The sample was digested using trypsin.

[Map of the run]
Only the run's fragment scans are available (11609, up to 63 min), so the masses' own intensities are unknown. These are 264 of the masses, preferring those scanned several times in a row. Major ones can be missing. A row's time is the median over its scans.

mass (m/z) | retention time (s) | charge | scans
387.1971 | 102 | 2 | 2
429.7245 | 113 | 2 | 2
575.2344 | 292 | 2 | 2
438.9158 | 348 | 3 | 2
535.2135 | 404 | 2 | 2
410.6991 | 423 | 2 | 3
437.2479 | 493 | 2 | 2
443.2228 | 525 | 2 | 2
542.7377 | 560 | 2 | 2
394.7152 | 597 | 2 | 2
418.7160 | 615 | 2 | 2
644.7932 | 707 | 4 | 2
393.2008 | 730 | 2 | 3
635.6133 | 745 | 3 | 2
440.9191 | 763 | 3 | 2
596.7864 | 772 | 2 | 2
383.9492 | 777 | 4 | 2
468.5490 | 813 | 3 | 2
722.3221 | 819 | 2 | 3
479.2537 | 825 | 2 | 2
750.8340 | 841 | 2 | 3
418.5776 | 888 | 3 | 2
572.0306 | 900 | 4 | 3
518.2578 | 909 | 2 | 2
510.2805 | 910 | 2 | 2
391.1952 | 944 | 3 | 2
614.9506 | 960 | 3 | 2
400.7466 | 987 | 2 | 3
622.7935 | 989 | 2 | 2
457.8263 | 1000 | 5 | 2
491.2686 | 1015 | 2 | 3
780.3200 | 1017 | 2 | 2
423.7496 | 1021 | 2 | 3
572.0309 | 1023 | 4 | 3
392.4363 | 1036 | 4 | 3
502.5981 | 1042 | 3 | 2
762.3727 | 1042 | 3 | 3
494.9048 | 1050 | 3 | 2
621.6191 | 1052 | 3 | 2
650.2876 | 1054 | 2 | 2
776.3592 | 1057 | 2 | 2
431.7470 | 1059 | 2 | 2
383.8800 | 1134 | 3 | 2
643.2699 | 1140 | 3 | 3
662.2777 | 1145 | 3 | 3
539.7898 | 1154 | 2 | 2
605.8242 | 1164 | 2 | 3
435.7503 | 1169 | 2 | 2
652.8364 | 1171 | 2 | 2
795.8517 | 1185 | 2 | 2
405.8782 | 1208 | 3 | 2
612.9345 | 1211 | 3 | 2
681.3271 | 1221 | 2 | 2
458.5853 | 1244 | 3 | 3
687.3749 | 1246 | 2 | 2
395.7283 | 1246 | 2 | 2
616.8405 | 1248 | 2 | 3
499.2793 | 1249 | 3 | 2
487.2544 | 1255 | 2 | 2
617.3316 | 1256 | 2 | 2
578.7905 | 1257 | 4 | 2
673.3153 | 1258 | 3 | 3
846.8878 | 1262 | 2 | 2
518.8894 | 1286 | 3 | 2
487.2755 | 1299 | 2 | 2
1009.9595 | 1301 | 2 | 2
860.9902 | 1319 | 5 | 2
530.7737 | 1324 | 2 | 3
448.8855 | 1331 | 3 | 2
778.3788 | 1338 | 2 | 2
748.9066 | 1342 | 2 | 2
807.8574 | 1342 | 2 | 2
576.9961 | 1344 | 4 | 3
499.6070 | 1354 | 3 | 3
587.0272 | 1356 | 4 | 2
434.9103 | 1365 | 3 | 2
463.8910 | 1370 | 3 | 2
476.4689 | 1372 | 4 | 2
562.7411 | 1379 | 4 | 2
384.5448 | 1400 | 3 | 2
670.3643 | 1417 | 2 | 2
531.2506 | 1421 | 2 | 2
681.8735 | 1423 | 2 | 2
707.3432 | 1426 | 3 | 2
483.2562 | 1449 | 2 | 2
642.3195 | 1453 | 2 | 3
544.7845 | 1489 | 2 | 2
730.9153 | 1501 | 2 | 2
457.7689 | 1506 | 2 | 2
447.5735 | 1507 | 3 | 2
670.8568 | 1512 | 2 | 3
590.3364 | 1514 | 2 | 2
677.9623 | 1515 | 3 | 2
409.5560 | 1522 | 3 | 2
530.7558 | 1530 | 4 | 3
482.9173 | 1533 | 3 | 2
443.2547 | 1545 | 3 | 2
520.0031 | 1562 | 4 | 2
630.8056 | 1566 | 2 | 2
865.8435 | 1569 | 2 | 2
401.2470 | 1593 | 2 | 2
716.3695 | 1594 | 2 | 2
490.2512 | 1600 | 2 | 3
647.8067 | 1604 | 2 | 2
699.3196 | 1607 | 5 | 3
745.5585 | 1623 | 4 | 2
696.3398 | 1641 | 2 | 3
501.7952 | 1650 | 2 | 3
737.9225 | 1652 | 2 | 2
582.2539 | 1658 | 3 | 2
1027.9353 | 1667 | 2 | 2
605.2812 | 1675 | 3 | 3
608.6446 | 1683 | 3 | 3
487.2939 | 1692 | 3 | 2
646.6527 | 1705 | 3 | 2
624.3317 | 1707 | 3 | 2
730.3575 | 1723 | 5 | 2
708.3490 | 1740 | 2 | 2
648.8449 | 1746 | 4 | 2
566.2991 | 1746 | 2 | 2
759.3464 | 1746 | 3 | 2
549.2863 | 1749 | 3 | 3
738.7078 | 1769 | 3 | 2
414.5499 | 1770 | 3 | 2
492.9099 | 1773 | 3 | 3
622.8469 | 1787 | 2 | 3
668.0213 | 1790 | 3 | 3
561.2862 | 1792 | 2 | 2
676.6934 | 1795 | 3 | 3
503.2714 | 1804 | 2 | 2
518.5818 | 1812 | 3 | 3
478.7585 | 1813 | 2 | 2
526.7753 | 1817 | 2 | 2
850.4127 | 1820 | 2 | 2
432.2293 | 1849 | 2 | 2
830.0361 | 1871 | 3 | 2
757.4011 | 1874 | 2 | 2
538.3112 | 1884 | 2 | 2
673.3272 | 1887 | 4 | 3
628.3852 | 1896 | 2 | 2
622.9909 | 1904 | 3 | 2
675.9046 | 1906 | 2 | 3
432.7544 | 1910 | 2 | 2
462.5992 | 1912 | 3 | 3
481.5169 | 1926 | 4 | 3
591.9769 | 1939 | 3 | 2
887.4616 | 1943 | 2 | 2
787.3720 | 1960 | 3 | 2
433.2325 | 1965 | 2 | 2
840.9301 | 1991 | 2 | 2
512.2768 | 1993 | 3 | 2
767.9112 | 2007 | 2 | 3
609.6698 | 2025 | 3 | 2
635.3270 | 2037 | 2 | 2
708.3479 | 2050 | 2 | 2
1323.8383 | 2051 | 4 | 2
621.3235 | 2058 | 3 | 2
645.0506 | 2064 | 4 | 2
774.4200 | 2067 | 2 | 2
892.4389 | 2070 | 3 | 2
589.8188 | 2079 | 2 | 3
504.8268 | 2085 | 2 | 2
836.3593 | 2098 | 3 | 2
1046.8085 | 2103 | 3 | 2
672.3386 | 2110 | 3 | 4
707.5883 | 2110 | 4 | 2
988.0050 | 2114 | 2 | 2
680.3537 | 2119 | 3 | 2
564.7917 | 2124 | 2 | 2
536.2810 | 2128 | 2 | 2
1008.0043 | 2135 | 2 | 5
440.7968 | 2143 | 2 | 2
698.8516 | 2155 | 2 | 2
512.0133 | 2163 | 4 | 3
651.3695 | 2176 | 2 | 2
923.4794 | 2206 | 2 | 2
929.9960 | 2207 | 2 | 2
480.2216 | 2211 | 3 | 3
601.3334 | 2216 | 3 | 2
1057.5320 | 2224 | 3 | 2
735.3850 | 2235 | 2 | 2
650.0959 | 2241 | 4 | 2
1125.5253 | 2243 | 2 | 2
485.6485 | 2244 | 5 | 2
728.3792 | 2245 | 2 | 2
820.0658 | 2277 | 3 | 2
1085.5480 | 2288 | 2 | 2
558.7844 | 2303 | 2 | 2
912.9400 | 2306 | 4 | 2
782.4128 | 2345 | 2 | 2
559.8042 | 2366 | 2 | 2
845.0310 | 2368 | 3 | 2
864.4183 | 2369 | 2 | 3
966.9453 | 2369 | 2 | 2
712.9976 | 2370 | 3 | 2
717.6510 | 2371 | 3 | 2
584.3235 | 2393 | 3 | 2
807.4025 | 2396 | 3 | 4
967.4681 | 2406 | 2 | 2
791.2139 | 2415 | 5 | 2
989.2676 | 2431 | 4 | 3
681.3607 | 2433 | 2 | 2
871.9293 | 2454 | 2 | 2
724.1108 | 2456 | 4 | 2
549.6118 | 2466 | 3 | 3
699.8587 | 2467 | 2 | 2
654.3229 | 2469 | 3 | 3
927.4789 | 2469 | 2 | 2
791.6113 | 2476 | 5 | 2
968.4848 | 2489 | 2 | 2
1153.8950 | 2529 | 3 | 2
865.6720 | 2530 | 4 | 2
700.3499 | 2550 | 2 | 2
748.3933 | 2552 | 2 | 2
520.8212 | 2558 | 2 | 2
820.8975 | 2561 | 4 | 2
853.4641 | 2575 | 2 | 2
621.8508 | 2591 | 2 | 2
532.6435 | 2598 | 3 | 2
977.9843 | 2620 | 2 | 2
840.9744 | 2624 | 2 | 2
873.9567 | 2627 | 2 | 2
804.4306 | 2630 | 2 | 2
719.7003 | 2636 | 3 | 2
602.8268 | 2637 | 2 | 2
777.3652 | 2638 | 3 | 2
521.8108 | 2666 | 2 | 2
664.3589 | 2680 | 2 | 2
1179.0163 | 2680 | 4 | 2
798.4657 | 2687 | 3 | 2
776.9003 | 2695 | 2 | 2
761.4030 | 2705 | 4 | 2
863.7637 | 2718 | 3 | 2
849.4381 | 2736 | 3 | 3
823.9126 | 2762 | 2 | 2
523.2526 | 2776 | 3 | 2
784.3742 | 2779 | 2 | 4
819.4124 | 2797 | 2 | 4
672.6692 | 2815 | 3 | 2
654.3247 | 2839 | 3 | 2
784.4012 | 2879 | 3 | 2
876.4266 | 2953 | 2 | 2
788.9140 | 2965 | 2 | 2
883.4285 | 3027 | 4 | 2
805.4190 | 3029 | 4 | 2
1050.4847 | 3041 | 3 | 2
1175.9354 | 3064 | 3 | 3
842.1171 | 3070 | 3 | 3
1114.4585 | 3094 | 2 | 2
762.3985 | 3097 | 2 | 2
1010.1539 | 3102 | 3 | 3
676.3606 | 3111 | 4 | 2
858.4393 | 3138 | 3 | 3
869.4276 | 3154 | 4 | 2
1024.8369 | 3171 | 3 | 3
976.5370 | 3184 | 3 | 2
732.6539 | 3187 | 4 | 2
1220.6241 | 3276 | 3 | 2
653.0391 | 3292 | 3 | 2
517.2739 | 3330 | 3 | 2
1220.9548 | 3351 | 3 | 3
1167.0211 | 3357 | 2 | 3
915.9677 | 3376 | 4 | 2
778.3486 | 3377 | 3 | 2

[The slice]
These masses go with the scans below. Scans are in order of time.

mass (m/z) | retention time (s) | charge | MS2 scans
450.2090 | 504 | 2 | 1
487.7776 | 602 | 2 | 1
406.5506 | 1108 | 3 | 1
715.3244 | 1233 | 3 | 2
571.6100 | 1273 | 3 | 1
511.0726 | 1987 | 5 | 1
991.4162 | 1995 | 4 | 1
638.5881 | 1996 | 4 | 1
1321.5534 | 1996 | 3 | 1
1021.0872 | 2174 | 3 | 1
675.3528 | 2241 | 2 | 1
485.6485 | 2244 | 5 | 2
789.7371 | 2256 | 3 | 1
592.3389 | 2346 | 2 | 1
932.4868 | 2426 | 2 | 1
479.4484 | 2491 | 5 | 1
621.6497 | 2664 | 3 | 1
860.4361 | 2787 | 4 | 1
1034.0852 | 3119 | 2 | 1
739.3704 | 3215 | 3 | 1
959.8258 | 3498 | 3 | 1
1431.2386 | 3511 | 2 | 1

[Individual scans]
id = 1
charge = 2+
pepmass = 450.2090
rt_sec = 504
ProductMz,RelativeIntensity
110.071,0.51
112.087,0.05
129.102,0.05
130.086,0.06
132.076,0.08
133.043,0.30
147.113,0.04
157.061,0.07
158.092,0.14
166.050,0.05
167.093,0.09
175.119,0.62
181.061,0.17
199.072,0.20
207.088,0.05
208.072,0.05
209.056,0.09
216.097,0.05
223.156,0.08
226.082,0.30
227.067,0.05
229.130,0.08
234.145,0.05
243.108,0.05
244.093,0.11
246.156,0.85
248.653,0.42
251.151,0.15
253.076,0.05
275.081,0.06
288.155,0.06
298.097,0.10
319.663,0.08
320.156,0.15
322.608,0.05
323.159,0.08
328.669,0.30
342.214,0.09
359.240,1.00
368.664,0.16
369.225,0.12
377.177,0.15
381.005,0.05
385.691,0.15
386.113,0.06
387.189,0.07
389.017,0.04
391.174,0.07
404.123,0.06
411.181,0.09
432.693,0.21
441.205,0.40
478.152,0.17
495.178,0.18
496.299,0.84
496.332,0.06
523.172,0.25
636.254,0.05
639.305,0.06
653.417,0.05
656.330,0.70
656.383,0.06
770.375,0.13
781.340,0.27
First choice: ENC[Carbamidomethyl]HLAR
Conf.: 99%
Fragment annotation: y3 = 359.240, y2 = 246.156, y4 = 496.299, y5 = 656.330, y1 = 175.119, immonium H = 110.071, y4++ = 248.653, prec-H2O++ = 441.205, immonium C(cam) = 133.043, b2-H2O = 226.082, y5++ = 328.669, b4-H2O = 523.172, y6++ = 385.691, y5-NH3++ = 320.156, int HL = 251.151, y6-NH3++ = 377.177, y1-NH3 = 158.092, y6 = 770.375, b2 = 244.093, int C[Carbamidomethyl]H = 298.097, y3-NH3 = 342.214, int C[Carbamidomethyl]HL = 411.181, y2-NH3 = 229.130, int HL-CO = 223.156, int NC[Carbamidomethyl] = 275.081, b3-H2O = 386.113, y5-NH3 = 639.305, b3 = 404.123, immonium R-NH3 = 112.087, b5-H2O = 636.254, a2 = 216.097, b2-NH3 = 227.067

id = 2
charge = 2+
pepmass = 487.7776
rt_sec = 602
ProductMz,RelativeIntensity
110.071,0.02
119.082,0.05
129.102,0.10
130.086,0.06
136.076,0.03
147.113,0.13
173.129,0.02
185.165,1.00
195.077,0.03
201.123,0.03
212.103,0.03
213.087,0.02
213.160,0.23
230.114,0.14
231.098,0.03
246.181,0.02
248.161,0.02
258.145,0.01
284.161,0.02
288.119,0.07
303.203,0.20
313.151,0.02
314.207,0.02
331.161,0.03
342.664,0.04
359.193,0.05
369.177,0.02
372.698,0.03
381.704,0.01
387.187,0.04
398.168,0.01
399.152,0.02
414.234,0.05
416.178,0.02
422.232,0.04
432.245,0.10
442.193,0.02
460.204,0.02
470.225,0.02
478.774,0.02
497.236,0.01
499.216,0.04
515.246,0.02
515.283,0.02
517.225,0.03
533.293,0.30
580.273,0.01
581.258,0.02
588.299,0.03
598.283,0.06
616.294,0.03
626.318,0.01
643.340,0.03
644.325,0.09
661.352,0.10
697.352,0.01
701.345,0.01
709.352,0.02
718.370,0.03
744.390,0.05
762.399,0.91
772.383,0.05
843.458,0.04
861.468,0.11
First choice: LVTQTEGVK
Conf.: 99%
Fragment annotation: a2 = 185.165, y7 = 762.399, y5 = 533.293, b2 = 213.160, y3 = 303.203, int TQ = 230.114, y1 = 147.113, y8 = 861.468, y6 = 661.352, y4 = 432.245, y1-H2O = 129.102, y6-NH3 = 644.325, int TEG = 288.119, y1-NH3 = 130.086, y7-H2O = 744.390, y4-H2O = 414.234, int TEGV = 387.187, y8-H2O++ = 422.232, y8-H2O = 843.458, y6-H2O = 643.340, int TE = 231.098, int TQ-H2O = 212.103, int TQT = 331.161, int VT = 201.123, y7-H2O++ = 372.698, y2 = 246.181, int VT-CO = 173.129, prec-H2O++ = 478.774, b3 = 314.207, y5-H2O = 515.283, int TQT-H2O = 313.151, int QTEG = 416.178, int TQTE = 460.204, int TE-H2O = 213.087, y7++ = 381.704, y5-H2O++ = 258.145

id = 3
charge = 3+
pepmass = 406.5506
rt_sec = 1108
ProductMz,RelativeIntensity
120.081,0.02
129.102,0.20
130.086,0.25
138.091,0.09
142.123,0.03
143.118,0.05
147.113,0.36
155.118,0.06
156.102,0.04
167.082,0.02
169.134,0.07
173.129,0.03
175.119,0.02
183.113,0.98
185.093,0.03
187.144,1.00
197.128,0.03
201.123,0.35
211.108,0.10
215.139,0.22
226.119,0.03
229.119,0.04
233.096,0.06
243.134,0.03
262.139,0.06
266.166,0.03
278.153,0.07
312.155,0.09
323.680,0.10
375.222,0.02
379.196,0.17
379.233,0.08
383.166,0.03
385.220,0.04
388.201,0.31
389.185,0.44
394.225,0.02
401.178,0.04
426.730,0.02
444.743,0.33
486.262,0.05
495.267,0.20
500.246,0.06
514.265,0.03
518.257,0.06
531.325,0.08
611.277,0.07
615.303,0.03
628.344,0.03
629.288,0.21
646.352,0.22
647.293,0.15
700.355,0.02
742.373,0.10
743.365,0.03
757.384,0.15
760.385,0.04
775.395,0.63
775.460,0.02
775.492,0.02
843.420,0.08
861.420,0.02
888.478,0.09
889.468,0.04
First choice: EVTLEDRLDK
Conf.: 99%
Fragment annotation: int TL-CO = 187.144, y6 = 775.395, y1 = 147.113, a2 = 201.123, y7++ = 444.743, y6++ = 388.201, y1-NH3 = 130.086, int TL = 215.139, y5 = 646.352, y1-H2O = 129.102, y8++ = 495.267, y6-H2O++ = 379.196, y6-H2O = 757.384, b2-H2O = 211.108, y5++ = 323.680, y7 = 888.478, b3-H2O = 312.155, b7 = 843.420, y4 = 531.325, int DRLD = 500.246, y2 = 262.139, y8-H2O++ = 486.262, int EDR = 401.178, int DRL = 385.220, b2 = 229.119, int TL-H2O = 197.128, int LEDR = 514.265, y5-H2O = 628.344, y4++ = 266.166, int LE = 243.134, int EDR-H2O = 383.166, y3 = 375.222

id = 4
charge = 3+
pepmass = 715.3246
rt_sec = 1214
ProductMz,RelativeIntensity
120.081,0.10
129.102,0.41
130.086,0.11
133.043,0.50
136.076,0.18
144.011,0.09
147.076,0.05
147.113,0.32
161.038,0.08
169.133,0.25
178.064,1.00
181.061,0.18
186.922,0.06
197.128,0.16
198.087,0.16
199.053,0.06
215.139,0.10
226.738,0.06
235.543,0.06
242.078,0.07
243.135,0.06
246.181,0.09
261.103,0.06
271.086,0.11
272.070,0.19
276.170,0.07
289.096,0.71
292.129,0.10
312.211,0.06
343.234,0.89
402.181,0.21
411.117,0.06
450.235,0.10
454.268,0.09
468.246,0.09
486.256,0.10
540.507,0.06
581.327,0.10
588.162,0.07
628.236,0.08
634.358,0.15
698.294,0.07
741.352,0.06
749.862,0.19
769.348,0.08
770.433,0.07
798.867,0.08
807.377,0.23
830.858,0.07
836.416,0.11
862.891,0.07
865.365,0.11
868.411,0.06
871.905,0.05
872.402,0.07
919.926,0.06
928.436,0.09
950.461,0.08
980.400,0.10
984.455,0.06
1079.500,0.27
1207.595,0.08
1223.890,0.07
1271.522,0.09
First choice: C[Carbamidomethyl]QLEN[Deamidated]GSFKENSDYQPVK
Conf.: 99%
Fragment annotation: y3 = 343.234, b2 = 289.096, a1 = 133.043, y1-H2O = 129.102, y1 = 147.113, y9 = 1079.500, int PV-CO = 169.133, y14++ = 807.377, b3 = 402.181, y13++ = 749.862, b2-NH3 = 272.070, immonium Y = 136.076, int PV = 197.128, y5 = 634.358, b2-H2O = 271.086, y1-NH3 = 130.086, y7 = 836.416, immonium F = 120.081, int YQ = 292.129, int LE-CO = 215.139, y16++ = 928.436, y2 = 246.181, y4-NH3 = 454.268, b5-H2O = 628.236, y8 = 950.461, y14-NH3++ = 798.867, y10 = 1207.595, y15-H2O++ = 862.891, int FK = 276.170, b12++ = 698.294, y15++ isotope = 872.402, y16-NH3++ = 919.926, a2 = 261.103, y13-NH3++ = 741.352, int LE = 243.135, y15++ = 871.905

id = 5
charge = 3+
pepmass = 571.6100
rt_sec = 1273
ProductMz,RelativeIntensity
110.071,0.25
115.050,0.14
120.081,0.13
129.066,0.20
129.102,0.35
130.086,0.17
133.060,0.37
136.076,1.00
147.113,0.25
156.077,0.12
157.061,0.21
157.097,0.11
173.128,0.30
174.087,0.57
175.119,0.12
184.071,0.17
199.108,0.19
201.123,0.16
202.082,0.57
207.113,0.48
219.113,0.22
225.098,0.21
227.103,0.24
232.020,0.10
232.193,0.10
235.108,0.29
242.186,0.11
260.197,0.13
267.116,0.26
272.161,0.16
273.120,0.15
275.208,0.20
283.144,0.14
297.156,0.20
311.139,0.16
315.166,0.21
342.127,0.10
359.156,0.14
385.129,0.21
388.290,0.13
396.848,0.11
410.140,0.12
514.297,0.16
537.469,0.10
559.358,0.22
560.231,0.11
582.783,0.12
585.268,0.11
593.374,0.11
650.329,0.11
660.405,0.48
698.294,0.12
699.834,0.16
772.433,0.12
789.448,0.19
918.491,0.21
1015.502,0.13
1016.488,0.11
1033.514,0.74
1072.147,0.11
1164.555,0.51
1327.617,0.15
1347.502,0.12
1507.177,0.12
First choice: NSIAYMDEETGNLKK
Conf.: 99%
Fragment annotation: immonium Y = 136.076, y9 = 1033.514, a2 = 174.087, b2 = 202.082, y10 = 1164.555, y6 = 660.405, int AY-CO = 207.113, y1-H2O = 129.102, int SI-CO = 173.128, int AY = 235.108, y1 = 147.113, y5 = 559.358, y8 = 918.491, b3 = 315.166, b3-H2O = 297.156, y2 = 275.208, y7 = 789.448, b2-H2O = 184.071, y1-NH3 = 130.086, int SI = 201.123, y12++ = 699.834, int SIA = 272.161, y11 = 1327.617, int TGN = 273.120, y9-H2O = 1015.502, y3 = 388.290, y10++ = 582.783, int YMD = 410.140, y9-NH3 = 1016.488, int LK = 242.186

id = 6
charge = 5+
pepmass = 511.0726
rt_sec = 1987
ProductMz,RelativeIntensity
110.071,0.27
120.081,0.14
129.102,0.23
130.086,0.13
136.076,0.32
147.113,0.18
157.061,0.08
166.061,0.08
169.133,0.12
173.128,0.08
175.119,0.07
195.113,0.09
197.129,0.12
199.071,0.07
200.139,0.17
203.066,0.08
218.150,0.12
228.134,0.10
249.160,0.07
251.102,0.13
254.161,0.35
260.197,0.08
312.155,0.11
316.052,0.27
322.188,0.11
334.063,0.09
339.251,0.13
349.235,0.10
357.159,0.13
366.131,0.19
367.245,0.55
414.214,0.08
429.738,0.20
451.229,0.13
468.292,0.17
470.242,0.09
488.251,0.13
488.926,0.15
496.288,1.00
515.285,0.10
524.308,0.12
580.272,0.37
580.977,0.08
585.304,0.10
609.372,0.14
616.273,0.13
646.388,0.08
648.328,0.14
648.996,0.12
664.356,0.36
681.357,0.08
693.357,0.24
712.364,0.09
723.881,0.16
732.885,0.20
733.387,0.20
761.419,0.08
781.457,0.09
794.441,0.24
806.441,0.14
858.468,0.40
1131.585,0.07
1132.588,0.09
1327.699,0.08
First choice: RPIELSDYIHPVC[Carbamidomethyl]LPDKQTAAK
Conf.: 99%
Fragment annotation: b4 = 496.288, b3 = 367.245, y8 = 858.468, y12++ = 664.356, b2 = 254.161, immonium Y = 136.076, immonium H = 110.071, y1-H2O = 129.102, y8++ = 429.738, y13++ isotope = 733.387, y13++ = 732.885, int SDY = 366.131, y1 = 147.113, a4 = 468.292, y2-H2O = 200.139, y13-H2O++ = 723.881, y13+++ = 488.926, b5 = 609.372, y17+++ = 648.328, a3 = 339.251, int PVC[Carbamidomethyl] = 357.159, y1-NH3 = 130.086, int PV-CO = 169.133, int PV = 197.129, y2 = 218.150, b3-H2O = 349.235, y10 isotope = 1132.588, int PVC[Carbamidomethyl]L = 470.242, y7 = 761.419, y6 = 646.388, int YIH = 414.214, int SD = 203.066, y12 = 1327.699, y15+++ = 580.977, y10 = 1131.585, b3-H2O++ = 175.119
Likely co-fragmented peptide: ESLLEEFR/2 at m/z 511.76, with y2 = 322.188, y3 = 451.229, y4 = 580.272, y5 = 693.357, y6 = 806.441

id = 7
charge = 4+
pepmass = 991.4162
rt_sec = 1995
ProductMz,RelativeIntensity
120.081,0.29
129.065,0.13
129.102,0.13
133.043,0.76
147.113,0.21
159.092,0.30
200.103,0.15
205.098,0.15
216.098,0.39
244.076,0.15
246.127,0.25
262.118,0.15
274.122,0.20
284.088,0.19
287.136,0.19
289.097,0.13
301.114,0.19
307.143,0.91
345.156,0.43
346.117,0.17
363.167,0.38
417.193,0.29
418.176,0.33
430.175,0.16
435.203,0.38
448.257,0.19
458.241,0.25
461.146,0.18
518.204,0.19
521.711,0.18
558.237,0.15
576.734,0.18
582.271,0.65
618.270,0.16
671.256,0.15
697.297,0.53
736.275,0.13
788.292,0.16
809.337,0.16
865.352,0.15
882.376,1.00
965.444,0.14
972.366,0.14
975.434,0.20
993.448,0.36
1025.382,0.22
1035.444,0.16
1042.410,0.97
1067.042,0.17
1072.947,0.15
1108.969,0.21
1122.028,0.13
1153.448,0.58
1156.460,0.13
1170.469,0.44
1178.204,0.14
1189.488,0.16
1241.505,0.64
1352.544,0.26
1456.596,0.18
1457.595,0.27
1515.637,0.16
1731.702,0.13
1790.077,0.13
First choice: FGGTIC[Carbamidomethyl]SGNVWDQASC[Carbamidomethyl]HSPTAC[Carbamidomethyl]LSQAQC[Carbamidomethyl]GQDFQC[Carbamidomethyl]K
Conf.: 90%
Fragment annotation: y7 = 882.376, y8 = 1042.410, y2 = 307.143, immonium C(cam) = 133.043, y4 = 582.271, y10 = 1241.505, y9-NH3 = 1153.448, y5 = 697.297, y9 = 1170.469, b4-H2O = 345.156, int SQ = 216.098, b4 = 363.167, y3 = 435.203, b10 = 993.448, y3-NH3 = 418.176, immonium W = 159.092, immonium F = 120.081, y3-H2O = 417.193, y12 isotope = 1457.595, y11-NH3 = 1352.544, b5-H2O = 458.241, int IC[Carbamidomethyl]-CO = 246.127, y8-NH3 = 1025.382, b21-NH3++ = 1108.969, y1 = 147.113, int IC[Carbamidomethyl] = 274.122, b10-H2O = 975.434, int GQD = 301.114, int QAS = 287.136, y9-H2O++ = 576.734, int C[Carbamidomethyl]GQD = 461.146, y8++ = 521.711, y12 = 1456.596, int QC[Carbamidomethyl]G = 346.117, b6-H2O = 618.270, int WDQ = 430.175, y14++ = 865.352, b2 = 205.098, int QA = 200.103, b3 = 262.118, b20-H2O++ = 1072.947, int QC[Carbamidomethyl] = 289.097, y1-H2O = 129.102

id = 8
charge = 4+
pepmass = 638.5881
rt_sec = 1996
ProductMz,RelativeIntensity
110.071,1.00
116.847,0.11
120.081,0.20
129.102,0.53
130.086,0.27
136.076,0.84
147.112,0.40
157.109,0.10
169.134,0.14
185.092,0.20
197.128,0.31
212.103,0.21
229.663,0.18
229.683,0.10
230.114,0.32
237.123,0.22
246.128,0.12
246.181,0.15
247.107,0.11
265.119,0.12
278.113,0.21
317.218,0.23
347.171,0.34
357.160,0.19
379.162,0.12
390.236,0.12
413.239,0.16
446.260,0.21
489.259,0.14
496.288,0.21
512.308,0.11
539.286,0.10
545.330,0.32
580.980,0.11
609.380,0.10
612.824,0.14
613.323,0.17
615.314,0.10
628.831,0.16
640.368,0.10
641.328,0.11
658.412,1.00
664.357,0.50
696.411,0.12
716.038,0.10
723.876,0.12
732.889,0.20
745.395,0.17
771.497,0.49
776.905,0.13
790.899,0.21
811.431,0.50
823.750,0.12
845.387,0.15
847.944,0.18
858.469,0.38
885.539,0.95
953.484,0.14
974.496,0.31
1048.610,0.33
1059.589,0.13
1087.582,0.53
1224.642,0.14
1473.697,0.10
Same neutral mass as scan 6, in a different charge state and at about the same time. Recurring here: that scan's b4, b5, y1, y8, y12++, y13++ and y15+++.
First choice: RPIELSDYIHPVC[Carbamidomethyl]LPDKQTAAK
Conf.: 99%
Fragment annotation: immonium H = 110.071, immonium Y = 136.076, y1-H2O = 129.102, b9 = 1087.582, y12++ = 664.357, b7 = 811.431, y1 = 147.112, y8 = 858.469, b8 = 974.496, y1-NH3 = 130.086, b4 = 496.288, b13++ = 790.899, y13++ = 732.889, int PVC[Carbamidomethyl] = 357.160, b10++ isotope = 613.323, b10++ = 612.824, b16++ = 953.484, b10 = 1224.642, a9 = 1059.589, b6 = 696.411, y4 = 390.236, y13-H2O++ = 723.876, int PDKQTA = 641.328, y15+++ = 580.980, b5 = 609.380

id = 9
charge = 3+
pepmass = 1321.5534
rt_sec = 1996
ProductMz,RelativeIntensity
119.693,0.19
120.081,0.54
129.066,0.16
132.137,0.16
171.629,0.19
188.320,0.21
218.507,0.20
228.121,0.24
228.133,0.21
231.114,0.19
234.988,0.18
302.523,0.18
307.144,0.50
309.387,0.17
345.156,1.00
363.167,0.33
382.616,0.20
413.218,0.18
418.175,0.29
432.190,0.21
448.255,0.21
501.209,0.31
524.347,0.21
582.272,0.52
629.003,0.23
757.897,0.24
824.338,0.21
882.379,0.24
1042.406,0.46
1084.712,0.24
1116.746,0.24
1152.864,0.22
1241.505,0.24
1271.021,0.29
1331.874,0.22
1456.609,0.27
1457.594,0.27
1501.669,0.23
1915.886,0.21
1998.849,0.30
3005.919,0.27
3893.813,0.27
Same neutral mass as scan 7, at another charge and at about the same time. The peaks in common include that scan's b4, y2, y4, y7, y8, y10 and y12.
First choice: FGGTIC[Carbamidomethyl]SGNVWDQASC[Carbamidomethyl]HSPTAC[Carbamidomethyl]LSQAQC[Carbamidomethyl]GQDFQC[Carbamidomethyl]K
Conf.: 90%
Fragment annotation: b4-H2O = 345.156, immonium F = 120.081, y4 = 582.272, y2 = 307.144, y8 = 1042.406, b4 = 363.167, int WDQA = 501.209, y17 = 1998.849, y3-NH3 = 418.175, y22++ = 1271.021, y12 = 1456.609, y7 = 882.379, y10 = 1241.505, int GTIC[Carbamidomethyl] = 432.190

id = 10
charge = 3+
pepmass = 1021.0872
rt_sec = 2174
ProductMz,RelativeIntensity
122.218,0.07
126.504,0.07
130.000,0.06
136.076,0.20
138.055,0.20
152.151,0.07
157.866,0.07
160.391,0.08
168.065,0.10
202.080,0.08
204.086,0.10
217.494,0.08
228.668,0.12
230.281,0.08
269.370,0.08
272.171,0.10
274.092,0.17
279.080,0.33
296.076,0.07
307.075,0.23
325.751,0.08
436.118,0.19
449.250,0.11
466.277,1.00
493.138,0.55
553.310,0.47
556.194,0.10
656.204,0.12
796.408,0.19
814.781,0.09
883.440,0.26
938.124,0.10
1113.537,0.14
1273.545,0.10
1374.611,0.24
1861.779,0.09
First choice: C[Pyro-carbamidomethyl]YEGYSLQNDQNTMTC[Carbamidomethyl]TESGWSPPPR
Conf.: 40%
Fragment annotation: y4 = 466.277, b4 = 493.138, y5 = 553.310, a2 = 279.080, y8 = 883.440, y12 = 1374.611, b2 = 307.075, immonium Y = 136.076, y7 = 796.408, b3 = 436.118, y10 = 1113.537, b5 = 656.204, y4-NH3 = 449.250, y2 = 272.171

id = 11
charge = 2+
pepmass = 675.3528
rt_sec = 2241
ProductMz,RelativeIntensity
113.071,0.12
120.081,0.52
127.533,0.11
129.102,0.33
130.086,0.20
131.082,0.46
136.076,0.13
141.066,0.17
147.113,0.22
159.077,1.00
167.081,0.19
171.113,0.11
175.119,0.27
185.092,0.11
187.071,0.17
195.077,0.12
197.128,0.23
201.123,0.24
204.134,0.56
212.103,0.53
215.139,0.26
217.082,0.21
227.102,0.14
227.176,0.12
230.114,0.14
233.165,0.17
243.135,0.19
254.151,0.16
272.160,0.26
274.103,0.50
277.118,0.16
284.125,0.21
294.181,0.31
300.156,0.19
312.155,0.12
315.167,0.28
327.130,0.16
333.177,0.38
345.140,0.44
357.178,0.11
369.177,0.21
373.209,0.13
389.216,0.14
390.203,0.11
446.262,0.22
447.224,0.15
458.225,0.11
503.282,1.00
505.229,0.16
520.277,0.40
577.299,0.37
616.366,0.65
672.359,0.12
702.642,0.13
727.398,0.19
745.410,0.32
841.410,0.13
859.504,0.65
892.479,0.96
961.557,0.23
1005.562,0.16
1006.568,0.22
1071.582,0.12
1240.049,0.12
First choice: ASADLFEIGLEGK
Conf.: 99%
Fragment annotation: b2 = 159.077, y5 = 503.282, y8 = 892.479, y6 = 616.366, y2 = 204.134, b3-H2O = 212.103, immonium F = 120.081, int SAD = 274.103, a2 = 131.082, b4 = 345.140, y3 = 333.177, y1-H2O = 129.102, y7 = 745.410, y3-H2O = 315.167, int EI-CO = 215.139, y1 = 147.113, y4 = 446.262, y1-NH3 = 130.086, int ADL = 300.156, int EI = 243.135, y7-H2O = 727.398, b2-H2O = 141.066, int AD = 187.071, int FE = 277.118, b4-H2O = 327.130, y9 = 1005.562, int DLFE = 505.229, int ADLF = 447.224, b3 = 230.114, y7++ = 373.209, int IG = 171.113, int LFE = 390.203, int GLEG = 357.178, b5 = 458.225

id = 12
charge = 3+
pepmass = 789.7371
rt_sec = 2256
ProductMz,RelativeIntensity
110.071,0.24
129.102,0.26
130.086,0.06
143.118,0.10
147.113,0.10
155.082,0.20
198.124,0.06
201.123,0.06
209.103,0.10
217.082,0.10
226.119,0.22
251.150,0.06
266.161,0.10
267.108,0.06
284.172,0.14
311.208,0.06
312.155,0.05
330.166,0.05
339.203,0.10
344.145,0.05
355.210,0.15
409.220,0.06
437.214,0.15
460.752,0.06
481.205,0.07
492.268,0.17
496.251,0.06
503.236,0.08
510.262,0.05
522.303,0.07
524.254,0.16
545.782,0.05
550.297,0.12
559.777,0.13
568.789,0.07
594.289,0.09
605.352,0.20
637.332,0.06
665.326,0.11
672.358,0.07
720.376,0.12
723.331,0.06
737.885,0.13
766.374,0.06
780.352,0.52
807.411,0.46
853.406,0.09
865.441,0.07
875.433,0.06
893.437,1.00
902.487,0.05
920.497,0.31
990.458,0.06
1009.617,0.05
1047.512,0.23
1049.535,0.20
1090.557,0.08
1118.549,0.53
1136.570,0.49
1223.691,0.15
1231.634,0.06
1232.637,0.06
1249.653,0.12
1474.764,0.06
First choice: AVEHLDDLPGALSELSDLHAHK
Conf.: 99%
Fragment annotation: b8 = 893.437, b11 = 1118.549, b7 = 780.352, y10 = 1136.570, y7 = 807.411, y8 = 920.497, y1-H2O = 129.102, immonium H = 110.071, b10 = 1047.512, int PGA = 226.119, int PG = 155.082, y5 = 605.352, y9 = 1049.535, y4 = 492.268, b10++ = 524.254, b4 = 437.214, y3 = 355.210, y2 = 284.172, b11++ = 559.777, y14++ = 737.885, b5 = 550.297, y11 = 1249.653, y6 = 720.376, b6 = 665.326, a2 = 143.118, int HA = 209.103, y2-H2O = 266.161, int LPGA = 339.203, y1 = 147.113, int SE = 217.082, a11 = 1090.557, int HLDD = 481.205, a8 = 865.441, y10++ = 568.789, a5 = 522.303, a4 = 409.220, b8-H2O = 875.433, int EH = 267.108, int LS = 201.123, int HL = 251.150, y8++ = 460.752, a6 = 637.332, y1-NH3 = 130.086, y14 = 1474.764, y11-NH3 = 1232.637, b12 = 1231.634, int LSE = 330.166, int LDD = 344.145, y8-H2O = 902.487, int LSE-H2O = 312.155

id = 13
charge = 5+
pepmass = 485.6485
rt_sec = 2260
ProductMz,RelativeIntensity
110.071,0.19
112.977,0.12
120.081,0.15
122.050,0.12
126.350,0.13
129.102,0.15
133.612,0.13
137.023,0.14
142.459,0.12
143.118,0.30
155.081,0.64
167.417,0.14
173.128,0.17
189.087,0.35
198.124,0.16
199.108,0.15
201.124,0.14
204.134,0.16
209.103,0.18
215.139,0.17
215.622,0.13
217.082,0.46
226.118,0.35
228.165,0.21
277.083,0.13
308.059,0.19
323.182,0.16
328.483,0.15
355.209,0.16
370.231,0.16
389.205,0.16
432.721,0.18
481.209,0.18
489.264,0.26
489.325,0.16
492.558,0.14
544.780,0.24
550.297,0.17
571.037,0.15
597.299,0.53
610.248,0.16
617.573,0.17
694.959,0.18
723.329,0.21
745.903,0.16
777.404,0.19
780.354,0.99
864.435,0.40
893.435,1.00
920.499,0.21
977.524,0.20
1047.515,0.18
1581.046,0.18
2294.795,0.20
First choice: AVEHLDDLPGALSELSDLH[Carbamidomethyl]AHK
Conf.: 20%
Other candidates: AVEHLDDLPGALSELSD[Carbamidomethyl]LHAHK (prob. 10%); AVEHLDDLPGALSELSDLHAH[Carbamidomethyl]K (prob. 5%)
The doubt is over which residue is modified.
Fragment annotation (first sequence): b8 = 893.435, b7 = 780.354, int PG = 155.081, y10++ = 597.299, int SE = 217.082, y7 = 864.435, int SE-CO = 189.087, int PGA = 226.118, a2 = 143.118, y8++ = 489.264, y9-H2O++ = 544.780, y8 = 977.524, y6 = 777.404, immonium H = 110.071, b10 = 1047.515, int HLDD = 481.209, int AH = 209.103, y7++ = 432.721, b5 = 550.297, int LS-CO = 173.128, y6++ = 389.205, y3 = 355.209, y5-NH3++ = 323.182, y1-H2O = 129.102, int LS = 201.124

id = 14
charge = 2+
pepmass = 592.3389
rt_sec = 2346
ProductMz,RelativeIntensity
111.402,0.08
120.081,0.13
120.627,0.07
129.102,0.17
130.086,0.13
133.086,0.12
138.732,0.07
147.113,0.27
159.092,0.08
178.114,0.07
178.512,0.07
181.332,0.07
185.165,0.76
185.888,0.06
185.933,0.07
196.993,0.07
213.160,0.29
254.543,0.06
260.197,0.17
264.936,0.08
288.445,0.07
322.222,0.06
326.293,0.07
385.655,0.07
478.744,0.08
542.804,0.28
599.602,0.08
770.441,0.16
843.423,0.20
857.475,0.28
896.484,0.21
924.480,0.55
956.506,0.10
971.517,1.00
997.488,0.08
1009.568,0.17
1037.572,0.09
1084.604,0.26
First choice: VLNSVLFELK with a sodium ion in place of a proton (+21.982 Da) (unlocalised)
Conf.: 90%
Fragment annotation: y8 = 971.517, a2 = 185.165, b8 = 924.480, b2 = 213.160, y7 = 857.475, y9++ = 542.804, y1 = 147.113, y9 = 1084.604, a8 = 896.484, y1-H2O = 129.102, a9 = 1009.568, y2 = 260.197, y6 = 770.441, immonium F = 120.081, y1-NH3 = 130.086, b9 = 1037.572

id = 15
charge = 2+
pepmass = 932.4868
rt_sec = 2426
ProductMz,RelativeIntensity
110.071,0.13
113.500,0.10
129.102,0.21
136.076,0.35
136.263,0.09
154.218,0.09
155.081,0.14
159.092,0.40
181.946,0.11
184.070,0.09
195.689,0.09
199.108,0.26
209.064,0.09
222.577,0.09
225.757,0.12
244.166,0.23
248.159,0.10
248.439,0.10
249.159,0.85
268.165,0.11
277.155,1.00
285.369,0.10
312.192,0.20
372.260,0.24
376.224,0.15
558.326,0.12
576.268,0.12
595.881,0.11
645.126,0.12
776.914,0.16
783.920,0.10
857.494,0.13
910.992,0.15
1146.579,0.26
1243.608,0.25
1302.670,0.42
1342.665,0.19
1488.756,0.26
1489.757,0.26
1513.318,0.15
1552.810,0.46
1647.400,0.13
First choice: YLVWGVSSDLWGEKPK
Conf.: 99%
Fragment annotation: b2 = 277.155, a2 = 249.159, y12 = 1302.670, immonium W = 159.092, immonium Y = 136.076, y10 = 1146.579, y13 isotope = 1489.757, y13 = 1488.756, y3 = 372.260, y2 = 244.166, y1-H2O = 129.102, b3 = 376.224, y7 = 857.494, y5 = 558.326

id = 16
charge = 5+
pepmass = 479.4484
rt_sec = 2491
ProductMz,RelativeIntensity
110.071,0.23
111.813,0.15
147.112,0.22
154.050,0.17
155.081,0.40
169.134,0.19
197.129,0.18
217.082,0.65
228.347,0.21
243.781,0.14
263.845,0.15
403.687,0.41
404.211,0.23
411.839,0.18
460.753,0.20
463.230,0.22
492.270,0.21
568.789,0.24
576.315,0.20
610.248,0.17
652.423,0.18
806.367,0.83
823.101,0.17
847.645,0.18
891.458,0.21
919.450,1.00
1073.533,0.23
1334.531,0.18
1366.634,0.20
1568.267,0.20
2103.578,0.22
Compared with scan 12, the neutral mass is about 26.02 Da heavier. The peaks in common include scan 12's y1, y4, y8++ and y10++. Shifted by that mass: that scan's b4 to 463.230, b5 to 576.315, b7 to 806.367, b8 to 919.450, b10 to 1073.533.
First choice: [Delta:H(2)C(2)]-AVEHLDDLPGALSELSDLHAHK
Conf.: 85%
Fragment annotation: b8 = 919.450, b7 = 806.367, int SE = 217.082, b7++ = 403.687, int PG = 155.081, y10++ = 568.789, y7++ = 404.211, b10 = 1073.533, immonium H = 110.071, b4 = 463.230, y1 = 147.112, a8 = 891.458, y4 = 492.270, y8++ = 460.753, b5 = 576.315, a2 = 169.134, b2 = 197.129

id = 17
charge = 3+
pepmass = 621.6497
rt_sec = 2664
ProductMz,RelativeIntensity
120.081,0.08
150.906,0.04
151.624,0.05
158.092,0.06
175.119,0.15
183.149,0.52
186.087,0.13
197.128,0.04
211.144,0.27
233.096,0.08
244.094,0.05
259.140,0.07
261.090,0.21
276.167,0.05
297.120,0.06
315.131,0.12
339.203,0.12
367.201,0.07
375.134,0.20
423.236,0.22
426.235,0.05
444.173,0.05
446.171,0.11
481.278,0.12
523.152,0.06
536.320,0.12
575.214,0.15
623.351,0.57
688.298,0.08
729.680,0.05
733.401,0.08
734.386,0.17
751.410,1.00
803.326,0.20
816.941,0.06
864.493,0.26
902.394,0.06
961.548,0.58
First choice: MENAELDVPIQSIFTR
Conf.: 99%
Fragment annotation: y6 = 751.410, y8 = 961.548, y5 = 623.351, int PI-CO = 183.149, int PI = 211.144, y7 = 864.493, y3 = 423.236, b2 = 261.090, b7 = 803.326, b3 = 375.134, y6-NH3 = 734.386, y1 = 175.119, b5 = 575.214, int NA = 186.087, y8++ = 481.278, int PIQ = 339.203, int ENA = 315.131, y4 = 536.320, b4 = 446.171, y6-H2O = 733.401, a2 = 233.096, immonium F = 120.081, b6 = 688.298, y6-H2O++ = 367.201, y2-NH3 = 259.140, y1-NH3 = 158.092, b8 = 902.394, int ENA-H2O = 297.120, y2 = 276.167, int ENAE = 444.173, int PIQS = 426.235, int EN = 244.094, int VP = 197.128

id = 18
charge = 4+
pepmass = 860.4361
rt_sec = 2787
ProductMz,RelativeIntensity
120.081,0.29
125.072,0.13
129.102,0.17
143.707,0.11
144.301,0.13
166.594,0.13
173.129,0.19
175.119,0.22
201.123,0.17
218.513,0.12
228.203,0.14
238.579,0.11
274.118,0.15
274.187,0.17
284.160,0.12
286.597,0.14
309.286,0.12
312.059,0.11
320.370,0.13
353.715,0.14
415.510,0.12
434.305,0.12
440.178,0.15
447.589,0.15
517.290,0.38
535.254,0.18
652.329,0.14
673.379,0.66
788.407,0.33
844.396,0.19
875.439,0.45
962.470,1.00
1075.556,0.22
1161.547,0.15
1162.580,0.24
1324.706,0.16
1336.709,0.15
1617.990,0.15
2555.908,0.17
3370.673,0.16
First choice: ESGPSLVKPSQTLSLTC[Carbamidomethyl]TVSGFSLSSN[Deamidated]GVGWVR
Conf.: 90%
Fragment annotation: y9 = 962.470, y6 = 673.379, y8 = 875.439, y4 = 517.290, y7 = 788.407, immonium F = 120.081, y11 = 1162.580, y1 = 175.119, y10 = 1075.556, int SL-CO = 173.129, y2 = 274.187, int SL = 201.123, b13 = 1324.706, b5-H2O = 440.178, b7-H2O = 652.329

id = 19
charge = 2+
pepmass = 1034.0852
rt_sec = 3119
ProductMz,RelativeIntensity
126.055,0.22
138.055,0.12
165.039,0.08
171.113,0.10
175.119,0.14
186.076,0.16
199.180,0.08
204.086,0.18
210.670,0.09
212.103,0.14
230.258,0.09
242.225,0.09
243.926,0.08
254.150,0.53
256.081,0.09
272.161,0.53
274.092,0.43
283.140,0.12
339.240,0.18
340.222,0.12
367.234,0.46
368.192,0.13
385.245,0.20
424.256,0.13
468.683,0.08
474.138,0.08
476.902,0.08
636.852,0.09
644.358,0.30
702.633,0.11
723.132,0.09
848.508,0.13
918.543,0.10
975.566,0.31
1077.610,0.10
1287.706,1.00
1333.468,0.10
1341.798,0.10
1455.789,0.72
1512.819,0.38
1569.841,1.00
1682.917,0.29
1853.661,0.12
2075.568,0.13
First choice: GLTLLGGPAPNTGAALEFVLR
Conf.: 99%
Fragment annotation: y16 = 1569.841, y12 = 1287.706, y14 = 1455.789, b3 = 272.161, b3-H2O = 254.150, b4-H2O = 367.234, y15 = 1512.819, y9 = 975.566, y12++ = 644.358, y17 = 1682.917, b4 = 385.245, int PN = 212.103, y1 = 175.119, int APN = 283.140, b2 = 171.113, y8 = 918.543

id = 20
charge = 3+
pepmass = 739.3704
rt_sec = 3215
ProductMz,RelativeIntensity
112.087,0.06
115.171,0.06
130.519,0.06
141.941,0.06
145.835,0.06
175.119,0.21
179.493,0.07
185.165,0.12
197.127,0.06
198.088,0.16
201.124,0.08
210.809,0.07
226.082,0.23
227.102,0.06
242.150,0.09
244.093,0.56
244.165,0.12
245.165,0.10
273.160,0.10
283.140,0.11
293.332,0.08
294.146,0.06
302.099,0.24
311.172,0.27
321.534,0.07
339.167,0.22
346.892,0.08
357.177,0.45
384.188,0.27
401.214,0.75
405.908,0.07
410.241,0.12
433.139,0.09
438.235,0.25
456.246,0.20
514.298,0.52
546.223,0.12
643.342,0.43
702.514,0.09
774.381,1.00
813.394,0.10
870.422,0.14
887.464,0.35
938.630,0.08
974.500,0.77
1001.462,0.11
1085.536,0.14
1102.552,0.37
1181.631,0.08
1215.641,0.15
First choice: ENIVLDEGMLQSLMELPER
Conf.: 99%
Fragment annotation: y6 = 774.381, y8 = 974.500, y3 = 401.214, b2 = 244.093, y4 = 514.298, b3 = 357.177, y5 = 643.342, y9 = 1102.552, y7 = 887.464, y3-NH3 = 384.188, b4-H2O = 438.235, int DEG = 302.099, b2-H2O = 226.082, b3-H2O = 339.167, y1 = 175.119, b4 = 456.246, y10 = 1215.641, b8 = 870.422, y9-NH3 = 1085.536, b9 = 1001.462, b7 = 813.394, int LQ = 242.150, int DEGM = 433.139, int SL = 201.124, int PE = 227.102, immonium R-NH3 = 112.087

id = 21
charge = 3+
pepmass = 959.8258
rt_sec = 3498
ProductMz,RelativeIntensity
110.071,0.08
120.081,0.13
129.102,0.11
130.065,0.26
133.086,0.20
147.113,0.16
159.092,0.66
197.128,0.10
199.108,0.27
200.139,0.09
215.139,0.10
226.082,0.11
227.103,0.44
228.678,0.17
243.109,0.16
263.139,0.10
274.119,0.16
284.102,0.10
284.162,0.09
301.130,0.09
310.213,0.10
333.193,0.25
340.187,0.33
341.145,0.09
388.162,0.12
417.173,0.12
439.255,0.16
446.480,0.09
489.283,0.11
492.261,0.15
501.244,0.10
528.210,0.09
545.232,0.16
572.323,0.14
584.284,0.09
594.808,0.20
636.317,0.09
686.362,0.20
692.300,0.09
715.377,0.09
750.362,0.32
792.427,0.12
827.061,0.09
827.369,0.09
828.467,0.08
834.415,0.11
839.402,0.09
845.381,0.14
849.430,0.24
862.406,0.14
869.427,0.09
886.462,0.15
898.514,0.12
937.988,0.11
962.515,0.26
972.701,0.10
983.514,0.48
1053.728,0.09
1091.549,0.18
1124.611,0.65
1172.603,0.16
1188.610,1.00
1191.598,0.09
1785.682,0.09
First choice: SSQNQFGILTLSWNIPELVNM[Oxidation]GVWK
Conf.: 99%
Fragment annotation: y10 = 1188.610, immonium W = 159.092, y10-CH4SO = 1124.611, int IPE = 340.187, y6 = 750.362, y8 = 962.515, y2 = 333.193, y7 = 849.430, y10++ = 594.808, y6-CH4SO = 686.362, y9 = 1091.549, y1 = 147.113, b5 = 545.232, int PELV = 439.255, b11-NH3 = 1172.603, b8 = 862.406, y5-CH4SO = 572.323, b8-NH3 = 845.381, immonium F = 120.081, b4 = 417.173, y8-CH4SO = 898.514, int SWN = 388.162, y1-H2O = 129.102, a8 = 834.415, y4 = 489.283, int LSWN = 501.244, b5-NH3 = 528.210, b6 = 692.300, y5 = 636.317

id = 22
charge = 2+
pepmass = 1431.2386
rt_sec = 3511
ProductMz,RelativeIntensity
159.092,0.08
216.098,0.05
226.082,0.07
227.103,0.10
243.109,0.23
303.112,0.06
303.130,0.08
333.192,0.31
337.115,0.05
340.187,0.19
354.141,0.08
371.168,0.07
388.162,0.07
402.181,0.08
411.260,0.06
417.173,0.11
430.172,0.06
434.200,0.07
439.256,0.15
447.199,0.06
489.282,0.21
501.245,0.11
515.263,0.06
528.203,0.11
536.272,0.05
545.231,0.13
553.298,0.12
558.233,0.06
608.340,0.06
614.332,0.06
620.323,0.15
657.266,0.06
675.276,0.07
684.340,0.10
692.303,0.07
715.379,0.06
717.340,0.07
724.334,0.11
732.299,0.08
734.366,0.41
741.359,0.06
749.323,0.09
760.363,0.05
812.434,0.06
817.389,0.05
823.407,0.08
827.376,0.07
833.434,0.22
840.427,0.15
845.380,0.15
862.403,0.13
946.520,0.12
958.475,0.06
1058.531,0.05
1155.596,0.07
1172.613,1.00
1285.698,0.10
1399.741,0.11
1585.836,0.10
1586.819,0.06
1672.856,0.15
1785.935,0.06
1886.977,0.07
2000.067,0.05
Relative to scan 21, this peptide measures about 15.99 Da lighter. The peaks in common include that scan's b4, b5, b6, b8, y2 and y4. Shifted by that mass: that scan's y5 to 620.323, y6 to 734.366, y7 to 833.434, y8 to 946.520, y10 to 1172.613.
First choice: SSQNQFGILTLSWNIPELVNMGVWK
Conf.: 99%
Fragment annotation: y10 = 1172.613, y6 = 734.366, y2 = 333.192, int QN = 243.109, y7 = 833.434, y4 = 489.282, int IPE = 340.187, y5 = 620.323, y14 = 1672.856, b8-NH3 = 845.380, int PELV = 439.256, b5 = 545.231, b8 = 862.403, int PELVN = 553.298, y8 = 946.520, b4 = 417.173, int LSWN = 501.245, b5-NH3 = 528.203, y12 = 1399.741, int PE = 227.103, y11 = 1285.698, int PELVNM = 684.340, b7 = 749.323, b3 = 303.130, int VNMG = 402.181, immonium W = 159.092, b7-NH3 = 732.299, y10-NH3 = 1155.596, b6 = 692.303, int SWN = 388.162, int QNQ = 371.168, b6-NH3 = 675.276, y16 = 1886.977, y6-NH3 = 717.340, y15 = 1785.935, int NMG = 303.112, int NQFG = 447.199, y17 = 2000.067, b10-H2O = 1058.531, int SQ = 216.098

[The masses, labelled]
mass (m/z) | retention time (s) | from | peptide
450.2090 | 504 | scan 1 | ENC[Carbamidomethyl]HLAR
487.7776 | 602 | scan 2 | LVTQTEGVK
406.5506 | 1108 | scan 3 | EVTLEDRLDK
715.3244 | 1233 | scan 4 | C[Carbamidomethyl]QLEN[Deamidated]GSFKENSDYQPVK
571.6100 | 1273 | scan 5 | NSIAYMDEETGNLKK
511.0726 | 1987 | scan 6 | RPIELSDYIHPVC[Carbamidomethyl]LPDKQTAAK
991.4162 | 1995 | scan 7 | FGGTIC[Carbamidomethyl]SGNVWDQASC[Carbamidomethyl]HSPTAC[Carbamidomethyl]LSQAQC[Carbamidomethyl]GQDFQC[Carbamidomethyl]K
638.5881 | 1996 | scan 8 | RPIELSDYIHPVC[Carbamidomethyl]LPDKQTAAK
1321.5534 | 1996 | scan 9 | FGGTIC[Carbamidomethyl]SGNVWDQASC[Carbamidomethyl]HSPTAC[Carbamidomethyl]LSQAQC[Carbamidomethyl]GQDFQC[Carbamidomethyl]K
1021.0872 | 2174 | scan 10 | C[Pyro-carbamidomethyl]YEGYSLQNDQNTMTC[Carbamidomethyl]TESGWSPPPR (only a guess)
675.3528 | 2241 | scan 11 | ASADLFEIGLEGK
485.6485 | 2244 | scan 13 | AVEHLDDLPGALSELSDLH[Carbamidomethyl]AHK (only a guess)
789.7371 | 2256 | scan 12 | AVEHLDDLPGALSELSDLHAHK
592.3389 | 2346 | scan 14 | VLNSVLFELK with a sodium ion in place of a proton (+21.982 Da); the site is not settled
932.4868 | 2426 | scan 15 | YLVWGVSSDLWGEKPK
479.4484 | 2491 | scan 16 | [Delta:H(2)C(2)]-AVEHLDDLPGALSELSDLHAHK
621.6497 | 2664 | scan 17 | MENAELDVPIQSIFTR
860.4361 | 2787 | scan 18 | ESGPSLVKPSQTLSLTC[Carbamidomethyl]TVSGFSLSSN[Deamidated]GVGWVR
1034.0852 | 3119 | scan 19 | GLTLLGGPAPNTGAALEFVLR
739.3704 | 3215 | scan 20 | ENIVLDEGMLQSLMELPER
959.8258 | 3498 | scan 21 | SSQNQFGILTLSWNIPELVNM[Oxidation]GVWK
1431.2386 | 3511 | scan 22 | SSQNQFGILTLSWNIPELVNMGVWK